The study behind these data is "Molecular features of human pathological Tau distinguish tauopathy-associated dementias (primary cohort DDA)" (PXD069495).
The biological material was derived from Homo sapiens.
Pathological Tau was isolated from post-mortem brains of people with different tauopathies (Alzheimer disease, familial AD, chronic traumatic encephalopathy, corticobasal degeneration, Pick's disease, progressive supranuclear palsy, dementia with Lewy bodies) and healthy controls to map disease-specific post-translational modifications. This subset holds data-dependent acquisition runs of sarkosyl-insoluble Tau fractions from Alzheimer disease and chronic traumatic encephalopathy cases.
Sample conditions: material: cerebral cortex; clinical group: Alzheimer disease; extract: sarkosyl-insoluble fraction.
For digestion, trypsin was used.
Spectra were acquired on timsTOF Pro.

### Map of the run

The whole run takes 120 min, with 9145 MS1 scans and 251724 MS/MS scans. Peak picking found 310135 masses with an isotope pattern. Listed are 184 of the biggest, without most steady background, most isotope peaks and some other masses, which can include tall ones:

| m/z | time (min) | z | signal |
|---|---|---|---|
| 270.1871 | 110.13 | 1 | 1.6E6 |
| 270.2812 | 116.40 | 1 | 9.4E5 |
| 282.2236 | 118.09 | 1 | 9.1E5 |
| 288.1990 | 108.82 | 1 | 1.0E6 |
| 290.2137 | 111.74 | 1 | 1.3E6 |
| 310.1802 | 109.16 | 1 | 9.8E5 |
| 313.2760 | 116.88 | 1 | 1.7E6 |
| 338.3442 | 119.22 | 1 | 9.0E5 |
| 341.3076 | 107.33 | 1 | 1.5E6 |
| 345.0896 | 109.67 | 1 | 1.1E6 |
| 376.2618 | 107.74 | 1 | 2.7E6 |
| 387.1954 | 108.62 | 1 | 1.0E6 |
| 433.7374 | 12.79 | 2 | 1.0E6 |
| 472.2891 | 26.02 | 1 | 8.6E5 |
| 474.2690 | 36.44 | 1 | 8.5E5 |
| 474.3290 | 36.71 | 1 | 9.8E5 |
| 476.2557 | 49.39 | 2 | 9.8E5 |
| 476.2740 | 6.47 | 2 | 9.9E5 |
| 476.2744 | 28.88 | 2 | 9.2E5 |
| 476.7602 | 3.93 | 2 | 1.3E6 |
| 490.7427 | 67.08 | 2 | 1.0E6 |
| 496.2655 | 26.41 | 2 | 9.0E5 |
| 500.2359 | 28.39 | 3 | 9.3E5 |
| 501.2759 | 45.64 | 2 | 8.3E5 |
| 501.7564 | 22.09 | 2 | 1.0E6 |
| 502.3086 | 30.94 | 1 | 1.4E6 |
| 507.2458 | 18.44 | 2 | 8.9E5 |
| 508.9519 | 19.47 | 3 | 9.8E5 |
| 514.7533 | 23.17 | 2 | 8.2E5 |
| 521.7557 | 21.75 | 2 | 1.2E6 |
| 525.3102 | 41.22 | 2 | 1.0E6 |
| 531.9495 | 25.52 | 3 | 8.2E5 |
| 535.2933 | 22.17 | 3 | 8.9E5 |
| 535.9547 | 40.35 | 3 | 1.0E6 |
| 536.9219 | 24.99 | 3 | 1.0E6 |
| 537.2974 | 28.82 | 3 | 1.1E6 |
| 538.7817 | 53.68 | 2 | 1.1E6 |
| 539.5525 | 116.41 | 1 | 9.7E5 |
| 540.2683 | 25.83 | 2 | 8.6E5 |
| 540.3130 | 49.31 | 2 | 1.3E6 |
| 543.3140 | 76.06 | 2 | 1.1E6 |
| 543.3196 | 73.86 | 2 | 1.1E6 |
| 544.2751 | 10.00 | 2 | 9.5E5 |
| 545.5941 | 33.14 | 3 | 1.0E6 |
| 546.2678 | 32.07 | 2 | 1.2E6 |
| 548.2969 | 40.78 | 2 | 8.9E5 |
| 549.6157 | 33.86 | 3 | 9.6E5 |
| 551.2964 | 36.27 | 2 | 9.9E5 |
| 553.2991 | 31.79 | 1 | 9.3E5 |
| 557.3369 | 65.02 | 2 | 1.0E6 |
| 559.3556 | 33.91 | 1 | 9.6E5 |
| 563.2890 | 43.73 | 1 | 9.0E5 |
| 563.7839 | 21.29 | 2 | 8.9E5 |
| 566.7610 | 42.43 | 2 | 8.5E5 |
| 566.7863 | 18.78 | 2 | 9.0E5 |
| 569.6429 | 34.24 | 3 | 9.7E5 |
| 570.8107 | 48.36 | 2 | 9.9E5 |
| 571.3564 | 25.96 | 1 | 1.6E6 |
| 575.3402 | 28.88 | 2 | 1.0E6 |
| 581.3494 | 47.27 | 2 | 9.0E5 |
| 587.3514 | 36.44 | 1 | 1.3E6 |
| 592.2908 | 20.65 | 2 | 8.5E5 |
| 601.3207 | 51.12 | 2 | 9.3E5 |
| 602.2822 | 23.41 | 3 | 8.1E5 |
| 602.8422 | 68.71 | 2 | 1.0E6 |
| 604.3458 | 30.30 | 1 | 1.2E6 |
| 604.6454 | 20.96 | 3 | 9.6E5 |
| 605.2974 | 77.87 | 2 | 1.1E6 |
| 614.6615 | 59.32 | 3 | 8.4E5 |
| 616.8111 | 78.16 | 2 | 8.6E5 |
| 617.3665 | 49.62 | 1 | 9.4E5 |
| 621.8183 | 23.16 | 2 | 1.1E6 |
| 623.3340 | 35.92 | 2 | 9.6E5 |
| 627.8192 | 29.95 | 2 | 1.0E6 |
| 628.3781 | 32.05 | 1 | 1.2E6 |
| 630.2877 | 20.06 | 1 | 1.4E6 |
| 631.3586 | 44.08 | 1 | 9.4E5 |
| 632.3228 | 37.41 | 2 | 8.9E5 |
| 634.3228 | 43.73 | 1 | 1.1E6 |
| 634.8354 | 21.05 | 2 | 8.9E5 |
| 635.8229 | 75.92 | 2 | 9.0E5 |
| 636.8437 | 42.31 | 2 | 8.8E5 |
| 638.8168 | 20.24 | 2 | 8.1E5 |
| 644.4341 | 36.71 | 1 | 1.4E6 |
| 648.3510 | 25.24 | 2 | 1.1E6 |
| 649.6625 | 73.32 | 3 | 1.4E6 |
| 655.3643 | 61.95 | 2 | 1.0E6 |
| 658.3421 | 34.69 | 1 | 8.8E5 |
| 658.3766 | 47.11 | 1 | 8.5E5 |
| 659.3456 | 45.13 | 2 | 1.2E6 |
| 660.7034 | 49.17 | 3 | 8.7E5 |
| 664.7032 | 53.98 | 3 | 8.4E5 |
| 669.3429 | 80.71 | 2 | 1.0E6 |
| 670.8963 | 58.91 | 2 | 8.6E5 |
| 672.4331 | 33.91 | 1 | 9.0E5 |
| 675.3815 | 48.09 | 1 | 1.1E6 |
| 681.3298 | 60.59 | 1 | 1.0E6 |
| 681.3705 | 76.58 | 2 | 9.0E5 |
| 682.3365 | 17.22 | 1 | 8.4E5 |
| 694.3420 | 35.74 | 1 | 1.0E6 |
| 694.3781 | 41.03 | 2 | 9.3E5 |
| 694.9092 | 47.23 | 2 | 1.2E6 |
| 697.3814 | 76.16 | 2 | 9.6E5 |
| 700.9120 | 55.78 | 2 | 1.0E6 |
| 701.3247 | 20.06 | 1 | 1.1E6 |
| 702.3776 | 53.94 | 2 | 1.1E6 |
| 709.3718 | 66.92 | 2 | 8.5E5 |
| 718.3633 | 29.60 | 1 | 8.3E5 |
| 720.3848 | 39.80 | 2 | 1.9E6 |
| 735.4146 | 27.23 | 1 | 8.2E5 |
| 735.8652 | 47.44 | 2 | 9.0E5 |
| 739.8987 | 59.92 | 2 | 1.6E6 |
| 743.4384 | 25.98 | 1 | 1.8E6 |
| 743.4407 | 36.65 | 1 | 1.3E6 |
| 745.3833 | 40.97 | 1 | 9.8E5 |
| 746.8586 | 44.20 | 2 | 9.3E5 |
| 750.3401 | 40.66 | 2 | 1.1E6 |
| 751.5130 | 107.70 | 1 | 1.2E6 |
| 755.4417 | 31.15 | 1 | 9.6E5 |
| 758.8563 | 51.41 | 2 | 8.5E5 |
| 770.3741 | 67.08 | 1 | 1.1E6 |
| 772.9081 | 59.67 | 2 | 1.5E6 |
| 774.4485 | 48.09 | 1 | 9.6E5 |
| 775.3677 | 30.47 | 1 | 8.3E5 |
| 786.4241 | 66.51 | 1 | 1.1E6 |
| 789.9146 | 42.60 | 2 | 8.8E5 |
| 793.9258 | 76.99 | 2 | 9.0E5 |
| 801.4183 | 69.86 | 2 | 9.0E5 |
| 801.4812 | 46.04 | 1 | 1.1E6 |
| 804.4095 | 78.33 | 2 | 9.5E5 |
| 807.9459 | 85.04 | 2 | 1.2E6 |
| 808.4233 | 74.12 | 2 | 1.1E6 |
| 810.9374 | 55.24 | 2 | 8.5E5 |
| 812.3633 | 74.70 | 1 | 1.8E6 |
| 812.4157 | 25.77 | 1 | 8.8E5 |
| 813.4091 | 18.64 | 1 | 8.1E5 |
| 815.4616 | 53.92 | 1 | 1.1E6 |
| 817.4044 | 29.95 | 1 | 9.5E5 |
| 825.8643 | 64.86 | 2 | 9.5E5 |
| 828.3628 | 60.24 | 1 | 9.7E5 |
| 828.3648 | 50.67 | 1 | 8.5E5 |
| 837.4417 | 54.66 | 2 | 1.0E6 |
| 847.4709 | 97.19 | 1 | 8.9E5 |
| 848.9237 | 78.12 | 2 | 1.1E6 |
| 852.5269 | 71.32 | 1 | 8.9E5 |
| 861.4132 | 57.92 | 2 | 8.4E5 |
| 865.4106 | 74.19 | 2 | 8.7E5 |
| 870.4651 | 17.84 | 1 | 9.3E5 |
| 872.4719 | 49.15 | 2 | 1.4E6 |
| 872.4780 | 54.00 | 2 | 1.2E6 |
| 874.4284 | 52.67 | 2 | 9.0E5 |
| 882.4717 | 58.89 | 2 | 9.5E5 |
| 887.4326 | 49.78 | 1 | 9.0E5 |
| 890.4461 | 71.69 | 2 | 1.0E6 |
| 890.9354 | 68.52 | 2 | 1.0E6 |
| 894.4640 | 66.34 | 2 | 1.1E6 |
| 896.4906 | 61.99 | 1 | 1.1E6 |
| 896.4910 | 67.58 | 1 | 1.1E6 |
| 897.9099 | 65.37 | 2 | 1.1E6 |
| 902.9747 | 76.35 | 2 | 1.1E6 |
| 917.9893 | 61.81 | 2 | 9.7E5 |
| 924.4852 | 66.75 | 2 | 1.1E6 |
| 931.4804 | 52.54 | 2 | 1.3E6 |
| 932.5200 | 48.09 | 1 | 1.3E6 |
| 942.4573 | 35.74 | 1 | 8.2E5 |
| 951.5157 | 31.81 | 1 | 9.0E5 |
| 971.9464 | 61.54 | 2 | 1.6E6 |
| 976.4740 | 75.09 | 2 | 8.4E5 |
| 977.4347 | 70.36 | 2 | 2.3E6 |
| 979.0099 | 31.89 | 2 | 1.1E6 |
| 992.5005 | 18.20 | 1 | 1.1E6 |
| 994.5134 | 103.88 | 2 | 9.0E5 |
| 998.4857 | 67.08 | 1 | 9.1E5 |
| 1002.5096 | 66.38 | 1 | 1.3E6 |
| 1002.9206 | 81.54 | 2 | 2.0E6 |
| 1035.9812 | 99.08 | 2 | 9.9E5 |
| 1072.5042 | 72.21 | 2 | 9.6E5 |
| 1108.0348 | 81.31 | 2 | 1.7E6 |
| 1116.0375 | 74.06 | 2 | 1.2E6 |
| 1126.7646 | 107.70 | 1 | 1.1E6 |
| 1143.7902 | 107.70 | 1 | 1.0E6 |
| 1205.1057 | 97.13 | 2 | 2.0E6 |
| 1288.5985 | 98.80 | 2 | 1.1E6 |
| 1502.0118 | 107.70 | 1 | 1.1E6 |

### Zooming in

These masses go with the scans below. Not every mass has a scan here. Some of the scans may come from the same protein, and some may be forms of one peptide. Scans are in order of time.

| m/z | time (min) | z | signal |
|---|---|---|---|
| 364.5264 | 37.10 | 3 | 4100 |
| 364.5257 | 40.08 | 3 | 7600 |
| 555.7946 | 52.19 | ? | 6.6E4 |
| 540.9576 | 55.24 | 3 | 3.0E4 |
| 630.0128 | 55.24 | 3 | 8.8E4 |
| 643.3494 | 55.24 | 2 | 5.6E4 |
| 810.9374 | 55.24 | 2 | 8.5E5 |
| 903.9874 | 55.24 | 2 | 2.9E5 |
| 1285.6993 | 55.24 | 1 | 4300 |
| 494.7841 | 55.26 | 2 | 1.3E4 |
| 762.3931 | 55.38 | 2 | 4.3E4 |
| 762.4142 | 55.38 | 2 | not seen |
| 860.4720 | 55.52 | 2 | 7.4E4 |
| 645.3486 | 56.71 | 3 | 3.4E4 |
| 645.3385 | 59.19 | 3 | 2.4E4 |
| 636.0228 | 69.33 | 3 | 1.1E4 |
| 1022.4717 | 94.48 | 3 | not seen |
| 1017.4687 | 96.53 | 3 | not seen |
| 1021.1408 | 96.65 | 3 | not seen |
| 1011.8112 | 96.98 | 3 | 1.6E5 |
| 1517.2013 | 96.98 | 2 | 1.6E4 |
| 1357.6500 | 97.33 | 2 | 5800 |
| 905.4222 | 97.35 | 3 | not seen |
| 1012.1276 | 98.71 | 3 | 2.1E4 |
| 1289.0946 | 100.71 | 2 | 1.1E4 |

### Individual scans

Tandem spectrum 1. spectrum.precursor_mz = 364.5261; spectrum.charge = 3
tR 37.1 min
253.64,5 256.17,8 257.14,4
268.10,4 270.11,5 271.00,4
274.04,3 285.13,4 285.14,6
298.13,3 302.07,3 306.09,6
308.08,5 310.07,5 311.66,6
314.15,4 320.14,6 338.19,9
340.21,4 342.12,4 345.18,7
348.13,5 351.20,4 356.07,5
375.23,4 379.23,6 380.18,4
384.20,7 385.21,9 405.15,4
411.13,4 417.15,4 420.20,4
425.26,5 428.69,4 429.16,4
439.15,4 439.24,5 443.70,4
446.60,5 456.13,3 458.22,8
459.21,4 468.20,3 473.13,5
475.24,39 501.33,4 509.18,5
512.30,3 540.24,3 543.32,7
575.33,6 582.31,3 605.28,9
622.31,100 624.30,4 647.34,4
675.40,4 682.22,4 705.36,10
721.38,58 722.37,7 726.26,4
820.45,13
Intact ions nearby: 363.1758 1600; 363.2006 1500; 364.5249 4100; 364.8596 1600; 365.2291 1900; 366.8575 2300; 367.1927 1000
ID: VDGVVFHYR (0.99)
Peak annotations: y2 (338.19) | y3 (475.24) | y4 (622.31) | y4++ (311.66) | y5 (721.38) | y6 (820.45) | y7++ (439.24) | y3-NH3 (458.22) | y4-NH3 (605.28) | internal GVV (256.17)

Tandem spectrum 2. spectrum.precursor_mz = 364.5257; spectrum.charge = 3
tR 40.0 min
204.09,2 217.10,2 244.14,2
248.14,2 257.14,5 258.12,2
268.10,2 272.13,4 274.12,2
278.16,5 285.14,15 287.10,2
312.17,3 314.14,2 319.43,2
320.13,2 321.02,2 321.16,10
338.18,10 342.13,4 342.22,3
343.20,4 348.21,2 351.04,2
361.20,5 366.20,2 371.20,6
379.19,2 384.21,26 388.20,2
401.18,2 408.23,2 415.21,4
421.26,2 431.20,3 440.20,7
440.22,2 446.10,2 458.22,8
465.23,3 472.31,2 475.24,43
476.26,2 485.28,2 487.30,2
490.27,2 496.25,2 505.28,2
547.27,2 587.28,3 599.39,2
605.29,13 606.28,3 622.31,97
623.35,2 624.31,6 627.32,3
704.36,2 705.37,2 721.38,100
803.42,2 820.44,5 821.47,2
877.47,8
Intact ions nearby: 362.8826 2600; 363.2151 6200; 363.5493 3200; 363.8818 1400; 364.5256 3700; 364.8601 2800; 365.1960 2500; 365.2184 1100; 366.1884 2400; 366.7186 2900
Same precursor as scan 1, but 3 min later. Shared peaks include that scan's y2, y3, y4, y5 and y6.
ID: VDGVVFHYR (0.99)
Peak annotations: y2 (338.18) | y3 (475.24) | y4 (622.31) | y5 (721.38) | y5++ (361.20) | y6 (820.44) | y7 (877.47) | b3 (272.13) | b4 (371.20) | y2-NH3 (321.16) | y3-NH3 (458.22) | y4-NH3 (605.29) | y5-NH3 (704.36) | y6-NH3 (803.42) | a4 (343.20) | internal FH-CO (257.14) | internal FH (285.14) | internal VFH (384.21) | internal VFHY (547.27)

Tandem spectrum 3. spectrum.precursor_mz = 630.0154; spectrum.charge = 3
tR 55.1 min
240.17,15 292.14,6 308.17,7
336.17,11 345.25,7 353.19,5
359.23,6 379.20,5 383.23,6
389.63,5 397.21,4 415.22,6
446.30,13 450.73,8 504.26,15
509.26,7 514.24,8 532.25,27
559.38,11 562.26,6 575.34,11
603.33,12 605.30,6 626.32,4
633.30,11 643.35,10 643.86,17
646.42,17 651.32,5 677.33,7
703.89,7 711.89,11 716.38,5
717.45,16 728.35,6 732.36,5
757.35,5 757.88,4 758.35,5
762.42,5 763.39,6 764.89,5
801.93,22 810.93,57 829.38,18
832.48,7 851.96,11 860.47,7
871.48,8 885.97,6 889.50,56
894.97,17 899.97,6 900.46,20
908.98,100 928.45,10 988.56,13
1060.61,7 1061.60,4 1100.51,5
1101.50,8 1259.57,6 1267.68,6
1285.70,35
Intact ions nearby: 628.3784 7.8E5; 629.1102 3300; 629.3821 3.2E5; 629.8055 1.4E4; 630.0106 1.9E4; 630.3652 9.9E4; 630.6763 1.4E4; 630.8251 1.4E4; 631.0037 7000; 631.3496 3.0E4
ID: VS[Dehydrated]VPTHPEAVGDASLTVVK (0.85) / VSVPT[Dehydrated]HPEAVGDASLTVVK (0.05)
Too few site-determining ions to place the modification firmly.
Peak annotations, assuming the first: y3 (345.25) | y4 (446.30) | y5 (559.38) | y6 (646.42) | y7 (717.45) | y7++ (359.23) | y8 (832.48) | y9 (889.50) | y10 (988.56) | y13 (1285.70) | y13++ (643.35) | y14++ (711.89) | y15++ (762.42) | y16++ (810.93) | y17++ (860.47) | y18++ (894.97) | b6 (603.33) | b8++ (415.22) | b9 (900.46) | b9++ (450.73) | y9-H2O (871.48) | y13-H2O (1267.68) | y16-H2O++ (801.93) | y17-NH3++ (851.96) | y18-H2O++ (885.97) | b16-H2O++ (763.39) | a3 (240.17) | internal PEAV (397.21) | internal PTHPE (562.26) | internal PTHPEA (633.30)

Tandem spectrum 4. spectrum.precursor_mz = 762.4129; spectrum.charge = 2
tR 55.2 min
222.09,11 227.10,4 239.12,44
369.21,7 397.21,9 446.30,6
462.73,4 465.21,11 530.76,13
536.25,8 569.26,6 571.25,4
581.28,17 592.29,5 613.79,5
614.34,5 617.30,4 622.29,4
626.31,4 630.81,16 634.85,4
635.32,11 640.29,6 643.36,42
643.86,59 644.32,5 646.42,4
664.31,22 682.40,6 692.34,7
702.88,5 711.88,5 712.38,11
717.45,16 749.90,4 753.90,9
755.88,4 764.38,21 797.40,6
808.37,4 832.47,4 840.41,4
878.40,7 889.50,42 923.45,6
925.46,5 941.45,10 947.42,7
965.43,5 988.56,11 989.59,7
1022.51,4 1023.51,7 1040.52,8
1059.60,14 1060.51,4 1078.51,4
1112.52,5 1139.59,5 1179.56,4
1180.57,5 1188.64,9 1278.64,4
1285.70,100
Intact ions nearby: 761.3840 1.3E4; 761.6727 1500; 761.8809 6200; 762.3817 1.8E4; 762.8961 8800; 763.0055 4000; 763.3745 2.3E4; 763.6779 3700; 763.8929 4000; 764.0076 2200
Compared with scan 3, this peptide measures about 364.21 Da lighter. Shared peaks include that scan's y6, y7, y8, y9, y10, y13, y13++ and y14++. Shifted by that mass: that scan's b6 to 239.12 (b2 here), b9 to 536.25 (b5 here).
ID: THPEAVGDASLTVVK (0.99)
Peak annotations: y4 (446.30) | y6 (646.42) | y7 (717.45) | y8 (832.47) | y9 (889.50) | y10 (988.56) | y11 (1059.60) | y12 (1188.64) | y13 (1285.70) | y13++ (643.36) | y14++ (711.88) | b2 (239.12) | b4 (465.21) | b5 (536.25) | b6 (635.32) | b7 (692.34) | b9 (878.40) | b10 (965.43) | b11 (1078.51) | b12 (1179.56) | b13 (1278.64) | y14-H2O++ (702.88) | b6-H2O (617.30) | b10-H2O (947.42) | b11-H2O (1060.51) | b11-H2O++ (530.76) | b12-H2O++ (581.28) | b13-H2O++ (630.81) | p-NH3++ (753.90) | internal PE (227.10) | y13++ iso1 (643.86) | b12 iso1 (1180.57)

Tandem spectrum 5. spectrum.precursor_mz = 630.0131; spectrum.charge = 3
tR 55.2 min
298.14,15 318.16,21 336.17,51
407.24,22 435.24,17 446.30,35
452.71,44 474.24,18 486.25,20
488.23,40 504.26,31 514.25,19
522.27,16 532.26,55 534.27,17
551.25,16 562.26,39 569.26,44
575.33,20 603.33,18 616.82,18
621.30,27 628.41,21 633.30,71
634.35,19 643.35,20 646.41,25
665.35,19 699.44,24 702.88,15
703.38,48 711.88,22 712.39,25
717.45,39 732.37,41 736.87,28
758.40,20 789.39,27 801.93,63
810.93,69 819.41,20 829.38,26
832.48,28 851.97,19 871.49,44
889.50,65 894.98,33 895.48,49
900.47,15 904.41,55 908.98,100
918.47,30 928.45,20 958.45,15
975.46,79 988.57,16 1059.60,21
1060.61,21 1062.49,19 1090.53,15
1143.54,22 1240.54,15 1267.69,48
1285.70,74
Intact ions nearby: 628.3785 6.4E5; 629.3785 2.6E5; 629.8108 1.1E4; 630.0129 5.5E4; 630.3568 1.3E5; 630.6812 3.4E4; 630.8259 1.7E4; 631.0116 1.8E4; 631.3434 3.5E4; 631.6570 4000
ID: unassigned

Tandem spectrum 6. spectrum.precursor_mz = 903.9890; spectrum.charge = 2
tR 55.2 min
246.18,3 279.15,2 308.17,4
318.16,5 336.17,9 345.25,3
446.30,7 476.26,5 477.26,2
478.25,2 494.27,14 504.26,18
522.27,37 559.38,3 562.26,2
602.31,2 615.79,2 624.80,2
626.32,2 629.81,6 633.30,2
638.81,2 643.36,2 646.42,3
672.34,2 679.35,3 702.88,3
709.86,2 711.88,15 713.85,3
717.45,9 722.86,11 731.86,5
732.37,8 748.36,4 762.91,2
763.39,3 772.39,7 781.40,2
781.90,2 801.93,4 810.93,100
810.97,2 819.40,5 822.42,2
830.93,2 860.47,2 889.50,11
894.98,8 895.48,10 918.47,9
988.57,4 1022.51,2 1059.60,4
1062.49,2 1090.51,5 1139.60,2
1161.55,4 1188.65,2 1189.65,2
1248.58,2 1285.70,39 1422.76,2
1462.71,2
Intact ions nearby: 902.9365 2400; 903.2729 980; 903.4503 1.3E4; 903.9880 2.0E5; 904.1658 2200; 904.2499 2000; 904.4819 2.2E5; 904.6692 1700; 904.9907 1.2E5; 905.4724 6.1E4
Against scan 4, this peptide measures about 283.15 Da heavier. The peaks in common include that scan's y7, y9, y10, y11, y12, y13, y13++ and y14++. Moved by the same mass: scan 4's b2 to 522.27 (b5 here), b4 to 748.36 (b7 here), b5 to 819.40 (b8 here), b6 to 918.47 (b9 here), b9 to 1161.55 (b12 here).
ID: SVPTHPEAVGDASLTVVK (0.99)
Peak annotations: y2 (246.18) | y3 (345.25) | y4 (446.30) | y5 (559.38) | y6 (646.42) | y7 (717.45) | y9 (889.50) | y10 (988.57) | y11 (1059.60) | y12 (1188.65) | y13 (1285.70) | y13++ (643.36) | y14 (1422.76) | y14++ (711.88) | y16++ (810.93) | y17++ (860.47) | b5 (522.27) | b7 (748.36) | b8 (819.40) | b9 (918.47) | b11 (1090.51) | b12 (1161.55) | b13 (1248.58) | b13++ (624.80) | b15 (1462.71) | b15++ (731.86) | b16++ (781.40) | b17++ (830.93) | y14-H2O++ (702.88) | y16-H2O++ (801.93) | b5-H2O (504.26) | b13-H2O++ (615.79) | b14-H2O++ (672.34) | b15-H2O++ (722.86) | b16-H2O++ (772.39) | a5 (494.27) | p-H2O++ (894.98) | p-NH3++ (895.48) | internal PTH-H2O (318.16) | internal PTH (336.17) | internal PTHPE (562.26) | internal PTHPEA (633.30) | b15++ iso1 (732.37) | b16++ iso1 (781.90) | y12 iso1 (1189.65)

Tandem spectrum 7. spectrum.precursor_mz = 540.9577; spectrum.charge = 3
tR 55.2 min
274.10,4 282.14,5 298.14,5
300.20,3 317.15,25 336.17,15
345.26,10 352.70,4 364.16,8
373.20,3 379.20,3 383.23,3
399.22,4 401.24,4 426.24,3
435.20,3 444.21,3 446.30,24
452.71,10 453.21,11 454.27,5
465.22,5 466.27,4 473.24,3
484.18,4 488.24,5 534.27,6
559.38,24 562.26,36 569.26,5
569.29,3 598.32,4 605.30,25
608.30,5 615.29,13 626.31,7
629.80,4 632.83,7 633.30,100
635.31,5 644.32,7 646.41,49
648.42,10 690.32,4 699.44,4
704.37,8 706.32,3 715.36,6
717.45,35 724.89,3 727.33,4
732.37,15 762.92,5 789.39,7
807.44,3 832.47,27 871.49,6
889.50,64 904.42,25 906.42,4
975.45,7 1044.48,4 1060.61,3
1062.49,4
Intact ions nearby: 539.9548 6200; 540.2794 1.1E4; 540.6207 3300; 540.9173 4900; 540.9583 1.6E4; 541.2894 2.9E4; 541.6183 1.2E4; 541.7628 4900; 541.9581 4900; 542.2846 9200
Relative to scan 4, this peptide measures about 97.04 Da heavier. Recurring here: that scan's y4, y6, y7, y8 and y9. Shifted by that mass: that scan's b4 to 562.26 (b5 here), b5 to 633.30 (b6 here), b6 to 732.37 (b7 here), b7 to 789.39 (b8 here), b9 to 975.45 (b10 here).
ID: PTHPEAVGDASLTVVK (0.99)
Peak annotations: y3 (345.26) | y4 (446.30) | y5 (559.38) | y6 (646.41) | y7 (717.45) | y8 (832.47) | y9 (889.50) | b3 (336.17) | b5 (562.26) | b6 (633.30) | b6++ (317.15) | b7 (732.37) | b8 (789.39) | b9 (904.42) | b9++ (452.71) | b10 (975.45) | b10++ (488.24) | b11 (1062.49) | y7-H2O (699.44) | y9-H2O (871.49) | b6-H2O (615.29) | b11-H2O (1044.48) | b13-H2O++ (629.80) | a5 (534.27) | a6 (605.30) | a7 (704.37) | internal DAS (274.10) | internal PEA (298.14) | internal HPE (364.16) | internal SLTV (401.24) | internal HPEA (435.20) | internal PEAVGD (569.26) | b9++ iso1 (453.21)

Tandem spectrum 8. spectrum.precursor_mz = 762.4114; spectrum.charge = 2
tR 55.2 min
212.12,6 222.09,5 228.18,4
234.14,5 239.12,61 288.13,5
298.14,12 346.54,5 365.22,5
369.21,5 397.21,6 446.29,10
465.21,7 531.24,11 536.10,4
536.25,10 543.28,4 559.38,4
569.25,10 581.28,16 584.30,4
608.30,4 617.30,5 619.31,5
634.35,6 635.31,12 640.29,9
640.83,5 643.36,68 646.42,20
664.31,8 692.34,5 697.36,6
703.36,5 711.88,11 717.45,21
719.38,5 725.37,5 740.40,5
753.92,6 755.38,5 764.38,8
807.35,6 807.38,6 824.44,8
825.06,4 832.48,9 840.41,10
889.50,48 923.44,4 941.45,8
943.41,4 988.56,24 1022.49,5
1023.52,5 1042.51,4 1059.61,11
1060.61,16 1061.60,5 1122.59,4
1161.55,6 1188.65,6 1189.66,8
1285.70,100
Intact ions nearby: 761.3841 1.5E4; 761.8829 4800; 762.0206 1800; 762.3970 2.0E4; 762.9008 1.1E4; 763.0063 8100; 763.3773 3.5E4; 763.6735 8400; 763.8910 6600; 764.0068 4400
Same precursor as scan 4 and at about the same time. Shared peaks include scan 4's y8, y9, y10, y11, y12, y13, y13++ and y14++.
ID: THPEAVGDASLTVVK (0.99)
Peak annotations: y4 (446.29) | y5 (559.38) | y6 (646.42) | y7 (717.45) | y8 (832.48) | y9 (889.50) | y10 (988.56) | y11 (1059.61) | y12 (1188.65) | y13 (1285.70) | y13++ (643.36) | y14++ (711.88) | b2 (239.12) | b4 (465.21) | b5 (536.25) | b6 (635.31) | b7 (692.34) | b8 (807.35) | y13-H2O++ (634.35) | y14-NH3++ (703.36) | b6-H2O (617.30) | b12-H2O (1161.55) | b12-H2O++ (581.28) | internal PEA (298.14) | internal PEAV (397.21) | y12 iso1 (1189.66)

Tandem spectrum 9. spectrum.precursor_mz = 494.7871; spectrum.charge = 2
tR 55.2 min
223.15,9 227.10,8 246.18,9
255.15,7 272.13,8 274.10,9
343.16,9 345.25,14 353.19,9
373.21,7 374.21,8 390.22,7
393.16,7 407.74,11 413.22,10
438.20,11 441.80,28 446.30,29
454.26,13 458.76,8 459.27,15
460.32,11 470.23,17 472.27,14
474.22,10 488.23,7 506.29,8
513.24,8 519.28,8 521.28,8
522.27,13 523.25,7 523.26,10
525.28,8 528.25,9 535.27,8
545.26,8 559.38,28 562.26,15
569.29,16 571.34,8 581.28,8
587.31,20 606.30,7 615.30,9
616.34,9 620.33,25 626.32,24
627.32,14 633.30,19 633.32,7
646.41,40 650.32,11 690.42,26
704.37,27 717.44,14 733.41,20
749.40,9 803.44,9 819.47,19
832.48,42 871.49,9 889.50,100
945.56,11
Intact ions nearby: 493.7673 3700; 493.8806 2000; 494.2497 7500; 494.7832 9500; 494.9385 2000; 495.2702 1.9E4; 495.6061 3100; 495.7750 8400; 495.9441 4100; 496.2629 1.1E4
Compared with scan 8, this peptide measures about 535.25 Da lighter. Shared peaks include that scan's y4, y5, y6, y8 and y9.
ID: VGDASLTVVK (0.99)
Peak annotations: y2 (246.18) | y3 (345.25) | y4 (446.30) | y5 (559.38) | y6 (646.41) | y8 (832.48) | y9 (889.50) | b3 (272.13) | b4 (343.16) | y8-H2O++ (407.74) | y9-H2O (871.49) | b6-H2O (525.28) | b7-H2O (626.32) | internal DAS (274.10) | internal ASLT (373.21)

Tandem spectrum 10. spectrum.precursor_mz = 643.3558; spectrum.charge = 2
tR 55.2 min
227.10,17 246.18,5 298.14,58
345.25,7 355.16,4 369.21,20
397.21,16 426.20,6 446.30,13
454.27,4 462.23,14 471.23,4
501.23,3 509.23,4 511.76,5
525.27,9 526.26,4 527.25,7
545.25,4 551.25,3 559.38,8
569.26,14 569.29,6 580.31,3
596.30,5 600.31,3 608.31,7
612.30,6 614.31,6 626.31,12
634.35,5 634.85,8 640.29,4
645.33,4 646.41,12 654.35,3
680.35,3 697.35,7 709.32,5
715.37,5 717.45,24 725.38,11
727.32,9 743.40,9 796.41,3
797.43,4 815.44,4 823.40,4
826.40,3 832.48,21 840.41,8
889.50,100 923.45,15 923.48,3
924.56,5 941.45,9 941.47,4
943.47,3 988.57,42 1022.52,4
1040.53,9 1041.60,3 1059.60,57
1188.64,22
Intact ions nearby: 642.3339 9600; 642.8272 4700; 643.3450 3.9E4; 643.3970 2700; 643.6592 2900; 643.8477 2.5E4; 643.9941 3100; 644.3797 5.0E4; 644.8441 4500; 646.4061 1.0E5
Relative to scan 8, the neutral mass is about 238.11 Da lighter. Recurring here: scan 8's y5, y6, y7, y8, y9, y10, y11 and y12. Shifted by that mass: scan 8's b4 to 227.10 (b2 here), b5 to 298.14 (b3 here), b6 to 397.21 (b4 here).
ID: PEAVGDASLTVVK (0.99)
Peak annotations: y2 (246.18) | y3 (345.25) | y4 (446.30) | y5 (559.38) | y6 (646.41) | y7 (717.45) | y8 (832.48) | y9 (889.50) | y10 (988.57) | y11 (1059.60) | y12 (1188.64) | b2 (227.10) | b3 (298.14) | b4 (397.21) | b6 (569.26) | b7 (640.29) | b8 (727.32) | b9 (840.41) | b10 (941.45) | b11 (1040.53) | y11-H2O (1041.60) | b6-H2O (551.25) | b8-H2O (709.32) | b10-H2O (923.45) | b11-H2O (1022.52) | a4 (369.21) | a7 (612.30) | p-H2O++ (634.35)

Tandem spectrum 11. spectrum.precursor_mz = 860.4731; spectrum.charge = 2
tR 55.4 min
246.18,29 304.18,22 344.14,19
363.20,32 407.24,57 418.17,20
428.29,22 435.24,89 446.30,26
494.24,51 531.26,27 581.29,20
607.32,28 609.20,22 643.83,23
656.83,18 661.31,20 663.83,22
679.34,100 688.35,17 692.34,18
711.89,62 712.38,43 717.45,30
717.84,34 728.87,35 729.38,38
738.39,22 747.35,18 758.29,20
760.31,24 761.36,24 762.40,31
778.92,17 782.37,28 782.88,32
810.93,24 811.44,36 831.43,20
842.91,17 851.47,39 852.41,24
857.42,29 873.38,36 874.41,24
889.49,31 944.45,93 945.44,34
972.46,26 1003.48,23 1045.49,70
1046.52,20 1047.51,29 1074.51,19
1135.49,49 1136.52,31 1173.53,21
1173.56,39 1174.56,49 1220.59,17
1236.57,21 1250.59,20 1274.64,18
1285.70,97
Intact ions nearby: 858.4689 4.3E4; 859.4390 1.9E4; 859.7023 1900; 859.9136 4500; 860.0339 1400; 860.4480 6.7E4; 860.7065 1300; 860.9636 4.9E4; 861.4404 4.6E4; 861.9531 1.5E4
Compared with scan 6, this peptide measures about 87.03 Da lighter. The peaks in common include that scan's y2, y4, y7, y9, y13, y14++ and y16++. Shifted by that mass, divided by the ion's charge: scan 6's b5 to 435.24 (b4 here), b9 to 831.43 (b8 here), b11 to 1003.48 (b10 here), b12 to 1074.51 (b11 here), b13++ to 581.29 (b12++ here).
ID: VPTHPEAVGDASLTVVK (0.99)
Peak annotations: y2 (246.18) | y4 (446.30) | y7 (717.45) | y9 (889.49) | y13 (1285.70) | y14++ (711.89) | y15++ (762.40) | y16++ (810.93) | b4 (435.24) | b8 (831.43) | b10 (1003.48) | b11 (1074.51) | b12++ (581.29) | b13 (1274.64) | b14++ (688.35) | y4-H2O (428.29) | b14-H2O++ (679.34) | b15-H2O++ (728.87) | a4 (407.24) | p-H2O++ (851.47) | b15-H2O++ iso1 (729.38) | y16++ iso1 (811.44)

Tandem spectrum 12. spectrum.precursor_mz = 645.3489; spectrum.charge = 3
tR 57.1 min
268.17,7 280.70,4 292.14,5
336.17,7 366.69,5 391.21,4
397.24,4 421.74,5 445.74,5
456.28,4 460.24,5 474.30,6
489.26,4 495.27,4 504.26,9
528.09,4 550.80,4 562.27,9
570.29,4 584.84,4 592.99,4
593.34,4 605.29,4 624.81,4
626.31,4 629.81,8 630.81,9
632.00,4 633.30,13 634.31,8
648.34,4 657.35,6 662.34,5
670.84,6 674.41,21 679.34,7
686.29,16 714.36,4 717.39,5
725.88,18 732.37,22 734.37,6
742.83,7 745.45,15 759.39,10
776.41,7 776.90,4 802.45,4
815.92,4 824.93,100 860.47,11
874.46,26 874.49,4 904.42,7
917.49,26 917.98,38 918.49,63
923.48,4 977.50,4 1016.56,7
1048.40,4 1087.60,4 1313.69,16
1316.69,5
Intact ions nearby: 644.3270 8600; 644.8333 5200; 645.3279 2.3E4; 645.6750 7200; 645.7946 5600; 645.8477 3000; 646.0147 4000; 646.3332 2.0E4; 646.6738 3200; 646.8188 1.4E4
ID: VSVPTHPEAVGDASLT[Formyl]VVK (0.80) / VSVPTHPEAVGDAS[Formyl]LTVVK (0.05)
Too few site-determining ions to place the modification firmly.
Peak annotations, assuming the first: y4 (474.30) | y6 (674.41) | y7 (745.45) | y8 (860.47) | y9 (917.49) | y10 (1016.56) | y11 (1087.60) | y13 (1313.69) | y13++ (657.35) | y14++ (725.88) | y15++ (776.41) | y16++ (824.93) | y17++ (874.46) | y18++ (917.98) | b9 (918.49) | b13++ (630.81) | y4-H2O (456.28) | y8-H2O++ (421.74) | y13-H2O++ (648.34) | y16-H2O++ (815.92) | b3-H2O (268.17) | internal PTH (336.17) | internal PTHPEA (633.30)

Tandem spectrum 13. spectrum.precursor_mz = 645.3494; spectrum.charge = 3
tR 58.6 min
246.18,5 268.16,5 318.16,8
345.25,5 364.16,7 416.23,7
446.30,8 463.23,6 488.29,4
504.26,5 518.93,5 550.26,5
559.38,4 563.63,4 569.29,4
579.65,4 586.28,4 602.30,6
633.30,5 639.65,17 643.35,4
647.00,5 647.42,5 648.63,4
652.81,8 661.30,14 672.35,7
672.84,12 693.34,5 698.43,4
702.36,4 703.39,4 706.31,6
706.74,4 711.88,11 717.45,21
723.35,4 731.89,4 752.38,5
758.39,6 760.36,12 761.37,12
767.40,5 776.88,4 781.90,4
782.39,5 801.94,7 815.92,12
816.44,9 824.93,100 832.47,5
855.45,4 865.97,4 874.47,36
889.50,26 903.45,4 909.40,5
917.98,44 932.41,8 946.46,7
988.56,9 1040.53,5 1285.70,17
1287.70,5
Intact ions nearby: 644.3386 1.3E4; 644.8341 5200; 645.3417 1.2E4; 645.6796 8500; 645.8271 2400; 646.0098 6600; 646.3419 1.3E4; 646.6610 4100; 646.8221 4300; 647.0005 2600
Relative to scan 3, the neutral mass is about 46.00 Da heavier. The peaks in common include that scan's y5, y7, y8, y9, y10, y13, y13++ and y14++. Moved by the same mass, divided by the ion's charge: that scan's b9 to 946.46, y18++ to 917.98.
ID: VSVPT[Formyl]HPEAVGDASLTVVK (0.85)
Peak annotations: y2 (246.18) | y3 (345.25) | y4 (446.30) | y5 (559.38) | y7 (717.45) | y8 (832.47) | y9 (889.50) | y10 (988.56) | y13 (1285.70) | y13++ (643.35) | y14++ (711.88) | y16++ (824.93) | y17++ (874.47) | y18++ (917.98) | b9 (946.46) | y15-H2O++ (767.40) | y16-H2O++ (815.92) | b3-H2O (268.16) | internal PT[Formyl]H (364.16) | internal PT[Formyl]HPEA (661.30)

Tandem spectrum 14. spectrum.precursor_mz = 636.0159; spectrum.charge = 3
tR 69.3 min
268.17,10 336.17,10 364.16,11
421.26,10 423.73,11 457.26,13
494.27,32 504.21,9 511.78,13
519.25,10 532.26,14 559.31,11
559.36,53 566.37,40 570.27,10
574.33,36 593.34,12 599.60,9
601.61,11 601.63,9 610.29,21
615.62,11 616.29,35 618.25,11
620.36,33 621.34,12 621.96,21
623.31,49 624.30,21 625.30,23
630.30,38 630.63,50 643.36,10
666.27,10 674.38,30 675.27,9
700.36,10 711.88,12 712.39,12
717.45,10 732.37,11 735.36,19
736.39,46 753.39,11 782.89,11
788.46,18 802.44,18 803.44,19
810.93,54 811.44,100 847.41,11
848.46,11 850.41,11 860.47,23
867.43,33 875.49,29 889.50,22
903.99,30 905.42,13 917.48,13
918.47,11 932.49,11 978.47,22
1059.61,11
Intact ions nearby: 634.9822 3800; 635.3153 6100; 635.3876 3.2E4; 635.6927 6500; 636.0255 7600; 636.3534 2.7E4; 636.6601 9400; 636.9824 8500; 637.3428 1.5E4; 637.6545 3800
Compared with scan 3, this peptide measures about 18.00 Da heavier. Shared peaks include that scan's y7, y9, y13++, y14++, y16++ and y17++. Moved by the same mass, divided by the ion's charge: that scan's b6 to 621.34, b9 to 918.47, y18++ to 903.99.
ID: VSVPTHPEAVGDASLTVVK (0.99)
Peak annotations: y7 (717.45) | y9 (889.50) | y11 (1059.61) | y13++ (643.36) | y14++ (711.88) | y16++ (810.93) | y17++ (860.47) | y18++ (903.99) | b6 (621.34) | b9 (918.47) | b3-H2O (268.17) | a6 (593.34) | y14++ iso1 (712.39) | y16++ iso1 (811.44)
Apparently also in the isolation window: AHVLAQPEAISTIAQSLR/3 at m/z 635.69, with b4 (421.26) | y5 (574.33) | b6 (620.36) | y7 (788.46) | y8 (875.49) | b9 (917.48)

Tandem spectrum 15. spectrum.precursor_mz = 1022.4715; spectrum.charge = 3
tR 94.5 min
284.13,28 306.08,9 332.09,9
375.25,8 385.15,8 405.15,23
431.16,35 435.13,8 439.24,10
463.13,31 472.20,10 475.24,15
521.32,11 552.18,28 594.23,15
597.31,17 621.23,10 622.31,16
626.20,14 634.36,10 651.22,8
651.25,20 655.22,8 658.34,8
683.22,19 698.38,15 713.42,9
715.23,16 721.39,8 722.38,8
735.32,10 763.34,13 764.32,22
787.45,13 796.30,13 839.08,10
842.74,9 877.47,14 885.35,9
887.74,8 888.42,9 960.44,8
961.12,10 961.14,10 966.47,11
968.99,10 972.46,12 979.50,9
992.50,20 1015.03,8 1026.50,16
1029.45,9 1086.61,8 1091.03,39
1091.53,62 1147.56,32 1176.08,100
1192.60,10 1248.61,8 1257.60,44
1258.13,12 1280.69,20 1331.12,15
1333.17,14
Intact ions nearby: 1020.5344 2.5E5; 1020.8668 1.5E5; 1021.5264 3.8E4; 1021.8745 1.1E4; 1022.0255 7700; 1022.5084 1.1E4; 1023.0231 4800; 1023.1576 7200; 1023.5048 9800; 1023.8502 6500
ID: C[Propionamide]DVM[Dioxidation]YGIEDTQDTVSLTVDGVVFHYR (0.40)
Peak annotations: y3 (475.24) | y4 (622.31) | y7 (877.47) | y7++ (439.24) | y8 (992.50) | y10 (1192.60) | y17++ (968.99) | y18++ (1026.50) | y19++ (1091.03) | y20++ (1147.56) | y21++ (1176.08) | y22++ (1257.60) | b4 (552.18) | b5 (715.23) | b7 (885.35) | y22-H2O++ (1248.61) | y19++ iso1 (1091.53)

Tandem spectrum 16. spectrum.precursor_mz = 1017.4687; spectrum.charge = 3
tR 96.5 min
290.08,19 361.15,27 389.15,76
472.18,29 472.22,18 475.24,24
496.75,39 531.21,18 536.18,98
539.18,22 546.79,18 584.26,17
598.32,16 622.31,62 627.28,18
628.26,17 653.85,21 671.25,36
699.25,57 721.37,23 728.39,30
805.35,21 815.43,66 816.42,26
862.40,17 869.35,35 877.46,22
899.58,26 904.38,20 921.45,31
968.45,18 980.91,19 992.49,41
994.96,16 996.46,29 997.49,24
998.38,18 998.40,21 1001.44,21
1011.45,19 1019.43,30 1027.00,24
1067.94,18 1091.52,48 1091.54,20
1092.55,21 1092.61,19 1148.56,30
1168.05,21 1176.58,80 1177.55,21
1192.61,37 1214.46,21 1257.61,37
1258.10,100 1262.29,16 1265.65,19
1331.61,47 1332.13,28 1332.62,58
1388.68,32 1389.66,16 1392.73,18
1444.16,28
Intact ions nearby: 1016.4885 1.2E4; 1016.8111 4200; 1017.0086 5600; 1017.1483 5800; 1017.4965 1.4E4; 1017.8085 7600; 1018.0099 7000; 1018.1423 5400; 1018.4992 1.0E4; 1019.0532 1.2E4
Compared with scan 1, the neutral mass is about 1958.83 Da heavier. Recurring here: scan 1's y3, y4 and y5.
ID: C[Propionamide]DVM[Oxidation]YGIEDTQ[Deamidated]DTVSLTVDGVVFHYR (0.90)
Peak annotations: y3 (475.24) | y4 (622.31) | y5 (721.37) | y7 (877.46) | y8 (992.49) | y8++ (496.75) | y10 (1192.61) | y12 (1392.73) | y18++ (1027.00) | y19++ (1091.52) | y21++ (1176.58) | y22++ (1258.10) | y23++ (1331.61) | b2 (290.08) | b3 (389.15) | b4 (536.18) | b5 (699.25) | b7 (869.35) | b8 (998.40) | b10 (1214.46) | y21-NH3++ (1168.05) | b4-CH4SO (472.18) | b7-CH4SO (805.35) | a3 (361.15) | a5 (671.25) | p-H2O+++ (1011.45)

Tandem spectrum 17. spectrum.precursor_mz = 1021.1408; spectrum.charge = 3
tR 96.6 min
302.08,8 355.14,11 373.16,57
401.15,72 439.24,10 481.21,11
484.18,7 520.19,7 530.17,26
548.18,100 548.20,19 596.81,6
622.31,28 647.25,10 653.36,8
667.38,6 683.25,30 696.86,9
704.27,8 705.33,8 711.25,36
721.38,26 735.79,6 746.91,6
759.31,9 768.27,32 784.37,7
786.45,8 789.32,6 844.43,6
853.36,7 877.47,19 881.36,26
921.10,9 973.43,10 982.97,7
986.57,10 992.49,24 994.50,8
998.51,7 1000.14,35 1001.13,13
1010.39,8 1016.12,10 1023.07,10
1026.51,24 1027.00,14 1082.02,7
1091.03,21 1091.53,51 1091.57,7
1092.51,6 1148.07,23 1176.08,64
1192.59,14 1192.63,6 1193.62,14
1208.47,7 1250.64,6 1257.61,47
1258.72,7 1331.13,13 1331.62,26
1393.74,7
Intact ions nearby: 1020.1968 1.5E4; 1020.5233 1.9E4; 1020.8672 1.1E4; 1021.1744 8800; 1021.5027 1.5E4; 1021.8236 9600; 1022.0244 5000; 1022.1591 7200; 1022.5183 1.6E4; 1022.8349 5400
Compared with scan 1, this peptide measures about 1969.84 Da heavier. Recurring here: scan 1's y4, y5 and y7++.
ID: [Formyl]-C[Propionamide]DVMYGIEDTQDTVSLTVDGVVFHYR (0.60)
Peak annotations: y4 (622.31) | y5 (721.38) | y7 (877.47) | y7++ (439.24) | y8 (992.49) | y9 (1091.57) | y10 (1192.63) | y10++ (596.81) | y11++ (653.36) | y12++ (696.86) | y18++ (1026.51) | y19++ (1091.03) | y21++ (1176.08) | y22++ (1257.61) | b4 (548.18) | b5 (711.25) | b6 (768.27) | b7 (881.36) | b8 (1010.39) | y19-H2O++ (1082.02) | b4-H2O (530.17) | b10-H2O (1208.47) | a4 (520.19) | a5 (683.25) | a7 (853.36) | y19++ iso1 (1091.53)

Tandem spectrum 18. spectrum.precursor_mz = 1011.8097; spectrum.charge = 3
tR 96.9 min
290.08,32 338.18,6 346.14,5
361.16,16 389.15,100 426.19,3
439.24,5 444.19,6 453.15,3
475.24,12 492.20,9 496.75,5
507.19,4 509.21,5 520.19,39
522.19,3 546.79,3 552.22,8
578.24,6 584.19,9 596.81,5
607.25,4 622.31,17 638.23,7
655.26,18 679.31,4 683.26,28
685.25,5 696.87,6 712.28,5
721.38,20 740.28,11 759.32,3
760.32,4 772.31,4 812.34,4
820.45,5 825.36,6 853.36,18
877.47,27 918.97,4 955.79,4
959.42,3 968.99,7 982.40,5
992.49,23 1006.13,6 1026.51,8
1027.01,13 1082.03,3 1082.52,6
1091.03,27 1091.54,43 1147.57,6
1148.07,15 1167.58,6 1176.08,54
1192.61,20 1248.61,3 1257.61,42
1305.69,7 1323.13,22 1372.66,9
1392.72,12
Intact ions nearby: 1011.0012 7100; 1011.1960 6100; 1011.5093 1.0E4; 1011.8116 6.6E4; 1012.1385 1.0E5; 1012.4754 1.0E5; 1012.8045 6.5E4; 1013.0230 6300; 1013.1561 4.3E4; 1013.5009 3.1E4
Against scan 1, this peptide measures about 1941.85 Da heavier. Recurring here: that scan's y2, y3, y4, y5, y6 and y7++.
ID: C[Propionamide]DVMYGIEDTQDTVSLTVDGVVFHYR (0.99)
Peak annotations: y2 (338.18) | y3 (475.24) | y4 (622.31) | y5 (721.38) | y6 (820.45) | y7 (877.47) | y7++ (439.24) | y8 (992.49) | y8++ (496.75) | y10 (1192.61) | y10++ (596.81) | y11 (1305.69) | y12 (1392.72) | y12++ (696.87) | y17++ (968.99) | y18++ (1026.51) | y19++ (1091.03) | y20++ (1147.57) | y21++ (1176.08) | y22++ (1257.61) | y23++ (1323.13) | y24++ (1372.66) | b2 (290.08) | b3 (389.15) | b4 (520.19) | b5 (683.26) | b6 (740.28) | b7 (853.36) | b8 (982.40) | y19-H2O++ (1082.03) | y19-NH3++ (1082.52) | y21-NH3++ (1167.58) | y22-H2O++ (1248.61) | a3 (361.16) | a4 (492.20) | a5 (655.26) | a6 (712.28) | a7 (825.36) | p-NH3+++ (1006.13) | internal DVM (346.14) | internal DVMY (509.21) | y18++ iso1 (1027.01) | y20++ iso1 (1148.07)

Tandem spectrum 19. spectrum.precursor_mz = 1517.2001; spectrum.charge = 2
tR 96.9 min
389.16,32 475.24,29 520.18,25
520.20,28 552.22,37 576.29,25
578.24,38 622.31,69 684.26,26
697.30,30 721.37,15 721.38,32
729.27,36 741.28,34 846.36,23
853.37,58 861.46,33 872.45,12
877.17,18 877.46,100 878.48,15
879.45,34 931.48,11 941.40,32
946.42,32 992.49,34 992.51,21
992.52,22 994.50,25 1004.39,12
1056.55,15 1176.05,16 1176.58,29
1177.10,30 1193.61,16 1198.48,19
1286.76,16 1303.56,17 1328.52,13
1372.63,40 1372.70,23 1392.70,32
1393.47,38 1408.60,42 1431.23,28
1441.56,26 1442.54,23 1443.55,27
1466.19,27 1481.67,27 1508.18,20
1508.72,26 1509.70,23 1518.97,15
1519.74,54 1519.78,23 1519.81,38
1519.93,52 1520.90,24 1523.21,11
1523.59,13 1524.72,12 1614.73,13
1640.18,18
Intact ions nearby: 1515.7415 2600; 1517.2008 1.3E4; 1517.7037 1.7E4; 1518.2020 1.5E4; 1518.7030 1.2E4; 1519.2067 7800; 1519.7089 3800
Same neutral mass as scan 18, in a different charge state and at about the same time. The peaks in common include scan 18's b3, b4, b7, y3, y4, y5, y7 and y8.
ID: C[Propionamide]DVMYGIEDTQDTVSLTVDGVVFHYR (0.90)
Peak annotations: y3 (475.24) | y4 (622.31) | y5 (721.38) | y7 (877.46) | y8 (992.49) | b3 (389.16) | b4 (520.20) | b7 (853.37) | b10 (1198.48) | b12 (1441.56) | p-H2O++ (1508.18) | p-NH3++ (1508.72)

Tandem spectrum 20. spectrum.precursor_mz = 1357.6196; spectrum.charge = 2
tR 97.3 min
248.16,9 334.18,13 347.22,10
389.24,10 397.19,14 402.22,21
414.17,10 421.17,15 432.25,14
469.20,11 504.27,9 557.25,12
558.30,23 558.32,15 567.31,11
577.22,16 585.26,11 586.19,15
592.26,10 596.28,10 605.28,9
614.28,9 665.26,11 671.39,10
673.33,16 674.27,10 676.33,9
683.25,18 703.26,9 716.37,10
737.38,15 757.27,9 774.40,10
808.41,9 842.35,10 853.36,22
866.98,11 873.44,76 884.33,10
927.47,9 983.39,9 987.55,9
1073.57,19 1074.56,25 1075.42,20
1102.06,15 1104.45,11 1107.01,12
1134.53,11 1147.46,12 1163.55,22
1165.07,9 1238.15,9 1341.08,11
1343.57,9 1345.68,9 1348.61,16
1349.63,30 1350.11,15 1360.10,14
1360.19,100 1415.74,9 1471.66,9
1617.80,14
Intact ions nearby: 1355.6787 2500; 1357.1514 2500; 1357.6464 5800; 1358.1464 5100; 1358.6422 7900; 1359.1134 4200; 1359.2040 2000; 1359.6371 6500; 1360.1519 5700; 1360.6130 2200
Relative to scan 19, the neutral mass is about 319.16 Da lighter. Shared peaks include that scan's b7. Moved by the same mass: that scan's y5 to 402.22 (y3 here), y7 to 558.30 (y5 here), y8 to 673.33 (y6 here).
ID: C[Propionamide]DVMYGIEDTQDTVSLTVDGVVFH (0.90)
Peak annotations: y3 (402.22) | y5 (558.30) | y6 (673.33) | y8 (873.44) | y10 (1073.57) | y15 (1617.80) | y21++ (1163.55) | b5 (683.25) | b7 (853.36) | p-H2O++ (1348.61) | y10 iso1 (1074.56)

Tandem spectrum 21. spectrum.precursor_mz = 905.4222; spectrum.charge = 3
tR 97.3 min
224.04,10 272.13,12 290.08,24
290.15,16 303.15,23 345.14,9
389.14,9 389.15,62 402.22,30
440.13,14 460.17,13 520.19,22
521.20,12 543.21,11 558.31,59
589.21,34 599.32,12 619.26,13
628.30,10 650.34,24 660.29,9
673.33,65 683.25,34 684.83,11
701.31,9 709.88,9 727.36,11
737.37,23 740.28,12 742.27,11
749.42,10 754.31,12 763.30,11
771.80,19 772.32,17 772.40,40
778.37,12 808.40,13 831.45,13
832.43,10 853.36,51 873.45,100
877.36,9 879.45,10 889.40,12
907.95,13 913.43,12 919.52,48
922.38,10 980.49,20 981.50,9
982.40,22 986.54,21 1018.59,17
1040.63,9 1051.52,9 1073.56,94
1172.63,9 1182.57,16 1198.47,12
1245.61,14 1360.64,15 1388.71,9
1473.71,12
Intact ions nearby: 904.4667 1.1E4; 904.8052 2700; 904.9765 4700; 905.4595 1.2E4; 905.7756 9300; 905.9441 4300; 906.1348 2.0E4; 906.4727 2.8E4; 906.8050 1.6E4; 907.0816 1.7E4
The same neutral mass as scan 20, in a different charge state and at about the same time. Recurring here: scan 20's b5, b7, y3, y5, y6, y8 and y10.
ID: C[Propionamide]DVMYGIEDTQDTVSLTVDGVVFH (0.99)
Peak annotations: y2 (303.15) | y3 (402.22) | y5 (558.31) | y6 (673.33) | y7 (772.40) | y8 (873.45) | y9 (986.54) | y10 (1073.56) | y11 (1172.63) | y13 (1388.71) | b2 (290.08) | b3 (389.15) | b4 (520.19) | b5 (683.25) | b6 (740.28) | b7 (853.36) | b8 (982.40) | b10 (1198.47) | internal VDG (272.13) | internal DTQ (345.14) | internal DTQD (460.17)

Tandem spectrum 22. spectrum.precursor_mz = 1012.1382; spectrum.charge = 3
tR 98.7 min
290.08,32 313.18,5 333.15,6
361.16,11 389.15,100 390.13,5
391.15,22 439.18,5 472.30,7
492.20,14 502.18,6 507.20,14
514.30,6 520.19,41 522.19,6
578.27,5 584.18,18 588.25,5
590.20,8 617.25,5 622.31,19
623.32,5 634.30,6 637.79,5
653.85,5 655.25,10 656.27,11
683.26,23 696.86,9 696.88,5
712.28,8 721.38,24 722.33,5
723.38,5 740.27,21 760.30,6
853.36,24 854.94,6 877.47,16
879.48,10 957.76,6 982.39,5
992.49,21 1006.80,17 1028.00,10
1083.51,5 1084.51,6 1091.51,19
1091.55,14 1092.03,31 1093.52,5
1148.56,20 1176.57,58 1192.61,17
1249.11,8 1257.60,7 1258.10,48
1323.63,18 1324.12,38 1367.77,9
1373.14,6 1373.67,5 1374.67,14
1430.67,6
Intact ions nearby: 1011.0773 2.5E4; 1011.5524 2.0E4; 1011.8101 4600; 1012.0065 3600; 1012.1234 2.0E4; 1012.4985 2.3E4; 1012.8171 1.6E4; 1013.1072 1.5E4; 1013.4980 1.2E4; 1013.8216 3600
Relative to scan 18, the neutral mass is about 0.99 Da heavier. Recurring here: that scan's b7, b8, y4, y5, y7, y8, y10 and y12++. Shifted by that mass, divided by the ion's charge: scan 18's y19++ to 1091.51, y21++ to 1176.57, y22++ to 1258.10, y23++ to 1323.63, y24++ to 1373.14.
ID: C[Propionamide]DVMYGIEDTQ[Deamidated]DTVSLTVDGVVFHYR (0.80)
Peak annotations: y4 (622.31) | y5 (721.38) | y7 (877.47) | y8 (992.49) | y9 (1091.55) | y10 (1192.61) | y12++ (696.86) | y19++ (1091.51) | y21++ (1176.57) | y22++ (1258.10) | y23++ (1323.63) | y24++ (1373.14) | y25++ (1430.67) | b2 (290.08) | b3 (389.15) | b4 (520.19) | b5 (683.26) | b6 (740.27) | b7 (853.36) | b8 (982.39) | y22-H2O++ (1249.11) | b4-H2O (502.18) | a3 (361.16) | a4 (492.20) | a5 (655.25) | a6 (712.28) | y23++ iso1 (1324.12)

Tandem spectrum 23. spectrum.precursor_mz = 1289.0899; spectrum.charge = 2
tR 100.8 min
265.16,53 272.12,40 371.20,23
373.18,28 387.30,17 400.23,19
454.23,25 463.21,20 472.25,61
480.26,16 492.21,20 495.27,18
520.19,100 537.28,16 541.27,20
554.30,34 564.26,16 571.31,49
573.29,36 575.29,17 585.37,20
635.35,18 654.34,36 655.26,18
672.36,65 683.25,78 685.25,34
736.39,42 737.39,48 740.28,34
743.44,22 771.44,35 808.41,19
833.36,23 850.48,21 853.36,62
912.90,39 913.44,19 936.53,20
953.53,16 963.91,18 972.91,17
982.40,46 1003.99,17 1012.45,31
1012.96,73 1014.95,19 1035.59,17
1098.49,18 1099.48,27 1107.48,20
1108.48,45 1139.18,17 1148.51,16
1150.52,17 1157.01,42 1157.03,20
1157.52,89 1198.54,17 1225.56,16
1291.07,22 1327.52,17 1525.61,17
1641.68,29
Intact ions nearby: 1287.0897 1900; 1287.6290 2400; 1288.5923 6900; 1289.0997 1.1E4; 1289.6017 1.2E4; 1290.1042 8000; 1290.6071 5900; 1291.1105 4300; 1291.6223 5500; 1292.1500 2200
Compared with scan 20, this peptide measures about 137.06 Da lighter. Recurring here: scan 20's b5 and b7. Moved by the same mass: that scan's y3 to 265.16 (y2 here), y8 to 736.39 (y7 here).
ID: C[Propionamide]DVMYGIEDTQDTVSLTVDGVVF (0.90)
Peak annotations: y2 (265.16) | y6 (635.35) | y7 (736.39) | b4 (520.19) | b5 (683.25) | b6 (740.28) | b7 (853.36) | b8 (982.40) | b14 (1641.68) | a5 (655.26) | internal VDG (272.12)

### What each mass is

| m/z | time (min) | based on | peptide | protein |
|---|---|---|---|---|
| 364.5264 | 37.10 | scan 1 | VDGVVFHYR | VCAN |
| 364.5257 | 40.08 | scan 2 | VDGVVFHYR | VCAN |
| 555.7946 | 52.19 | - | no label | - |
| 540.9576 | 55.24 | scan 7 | PTHPEAVGDASLTVVK | VCAN |
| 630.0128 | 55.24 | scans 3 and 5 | VS[Dehydrated]VPTHPEAVGDASLTVVK (site uncertain) | VCAN |
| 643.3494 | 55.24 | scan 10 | PEAVGDASLTVVK | VCAN |
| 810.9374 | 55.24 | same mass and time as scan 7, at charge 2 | PTHPEAVGDASLTVVK | VCAN |
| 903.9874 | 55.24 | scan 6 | SVPTHPEAVGDASLTVVK | VCAN |
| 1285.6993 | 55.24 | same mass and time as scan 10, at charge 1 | PEAVGDASLTVVK | VCAN |
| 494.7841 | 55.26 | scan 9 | VGDASLTVVK | VCAN |
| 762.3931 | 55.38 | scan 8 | THPEAVGDASLTVVK | VCAN |
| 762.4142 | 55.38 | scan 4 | THPEAVGDASLTVVK | VCAN |
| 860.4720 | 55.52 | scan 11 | VPTHPEAVGDASLTVVK | VCAN |
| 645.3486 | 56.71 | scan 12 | VSVPTHPEAVGDASLT[Formyl]VVK (site uncertain) | VCAN |
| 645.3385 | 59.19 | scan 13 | VSVPT[Formyl]HPEAVGDASLTVVK | VCAN |
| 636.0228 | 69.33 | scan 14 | VSVPTHPEAVGDASLTVVK | VCAN |
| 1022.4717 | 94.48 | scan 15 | C[Propionamide]DVM[Dioxidation]YGIEDTQDTVSLTVDGVVFHYR (only a guess) | VCAN, if the peptide is right |
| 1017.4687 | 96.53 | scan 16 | C[Propionamide]DVM[Oxidation]YGIEDTQ[Deamidated]DTVSLTVDGVVFHYR | VCAN |
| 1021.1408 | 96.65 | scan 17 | [Formyl]-C[Propionamide]DVMYGIEDTQDTVSLTVDGVVFHYR (uncertain) | VCAN, if the peptide is right |
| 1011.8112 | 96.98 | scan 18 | C[Propionamide]DVMYGIEDTQDTVSLTVDGVVFHYR | VCAN |
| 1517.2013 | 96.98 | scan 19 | C[Propionamide]DVMYGIEDTQDTVSLTVDGVVFHYR | VCAN |
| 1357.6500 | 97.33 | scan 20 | C[Propionamide]DVMYGIEDTQDTVSLTVDGVVFH | VCAN |
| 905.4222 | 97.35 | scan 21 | C[Propionamide]DVMYGIEDTQDTVSLTVDGVVFH | VCAN |
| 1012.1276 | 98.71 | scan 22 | C[Propionamide]DVMYGIEDTQ[Deamidated]DTVSLTVDGVVFHYR (uncertain) | VCAN, if the peptide is right |
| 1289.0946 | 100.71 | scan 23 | C[Propionamide]DVMYGIEDTQDTVSLTVDGVVF | VCAN |

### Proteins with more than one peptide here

- Scans 1, 2, 3, 4, 6, 7, 8, 9, 10, 11, 12, 13, 14, 16, 18, 19, 20, 21 and 23: 11 peptides of Versican core protein (VCAN, P13611). These scans cover residues 101-119 and 130-155 of its 3396 residues. Scans 15, 17 and 22 may belong here too.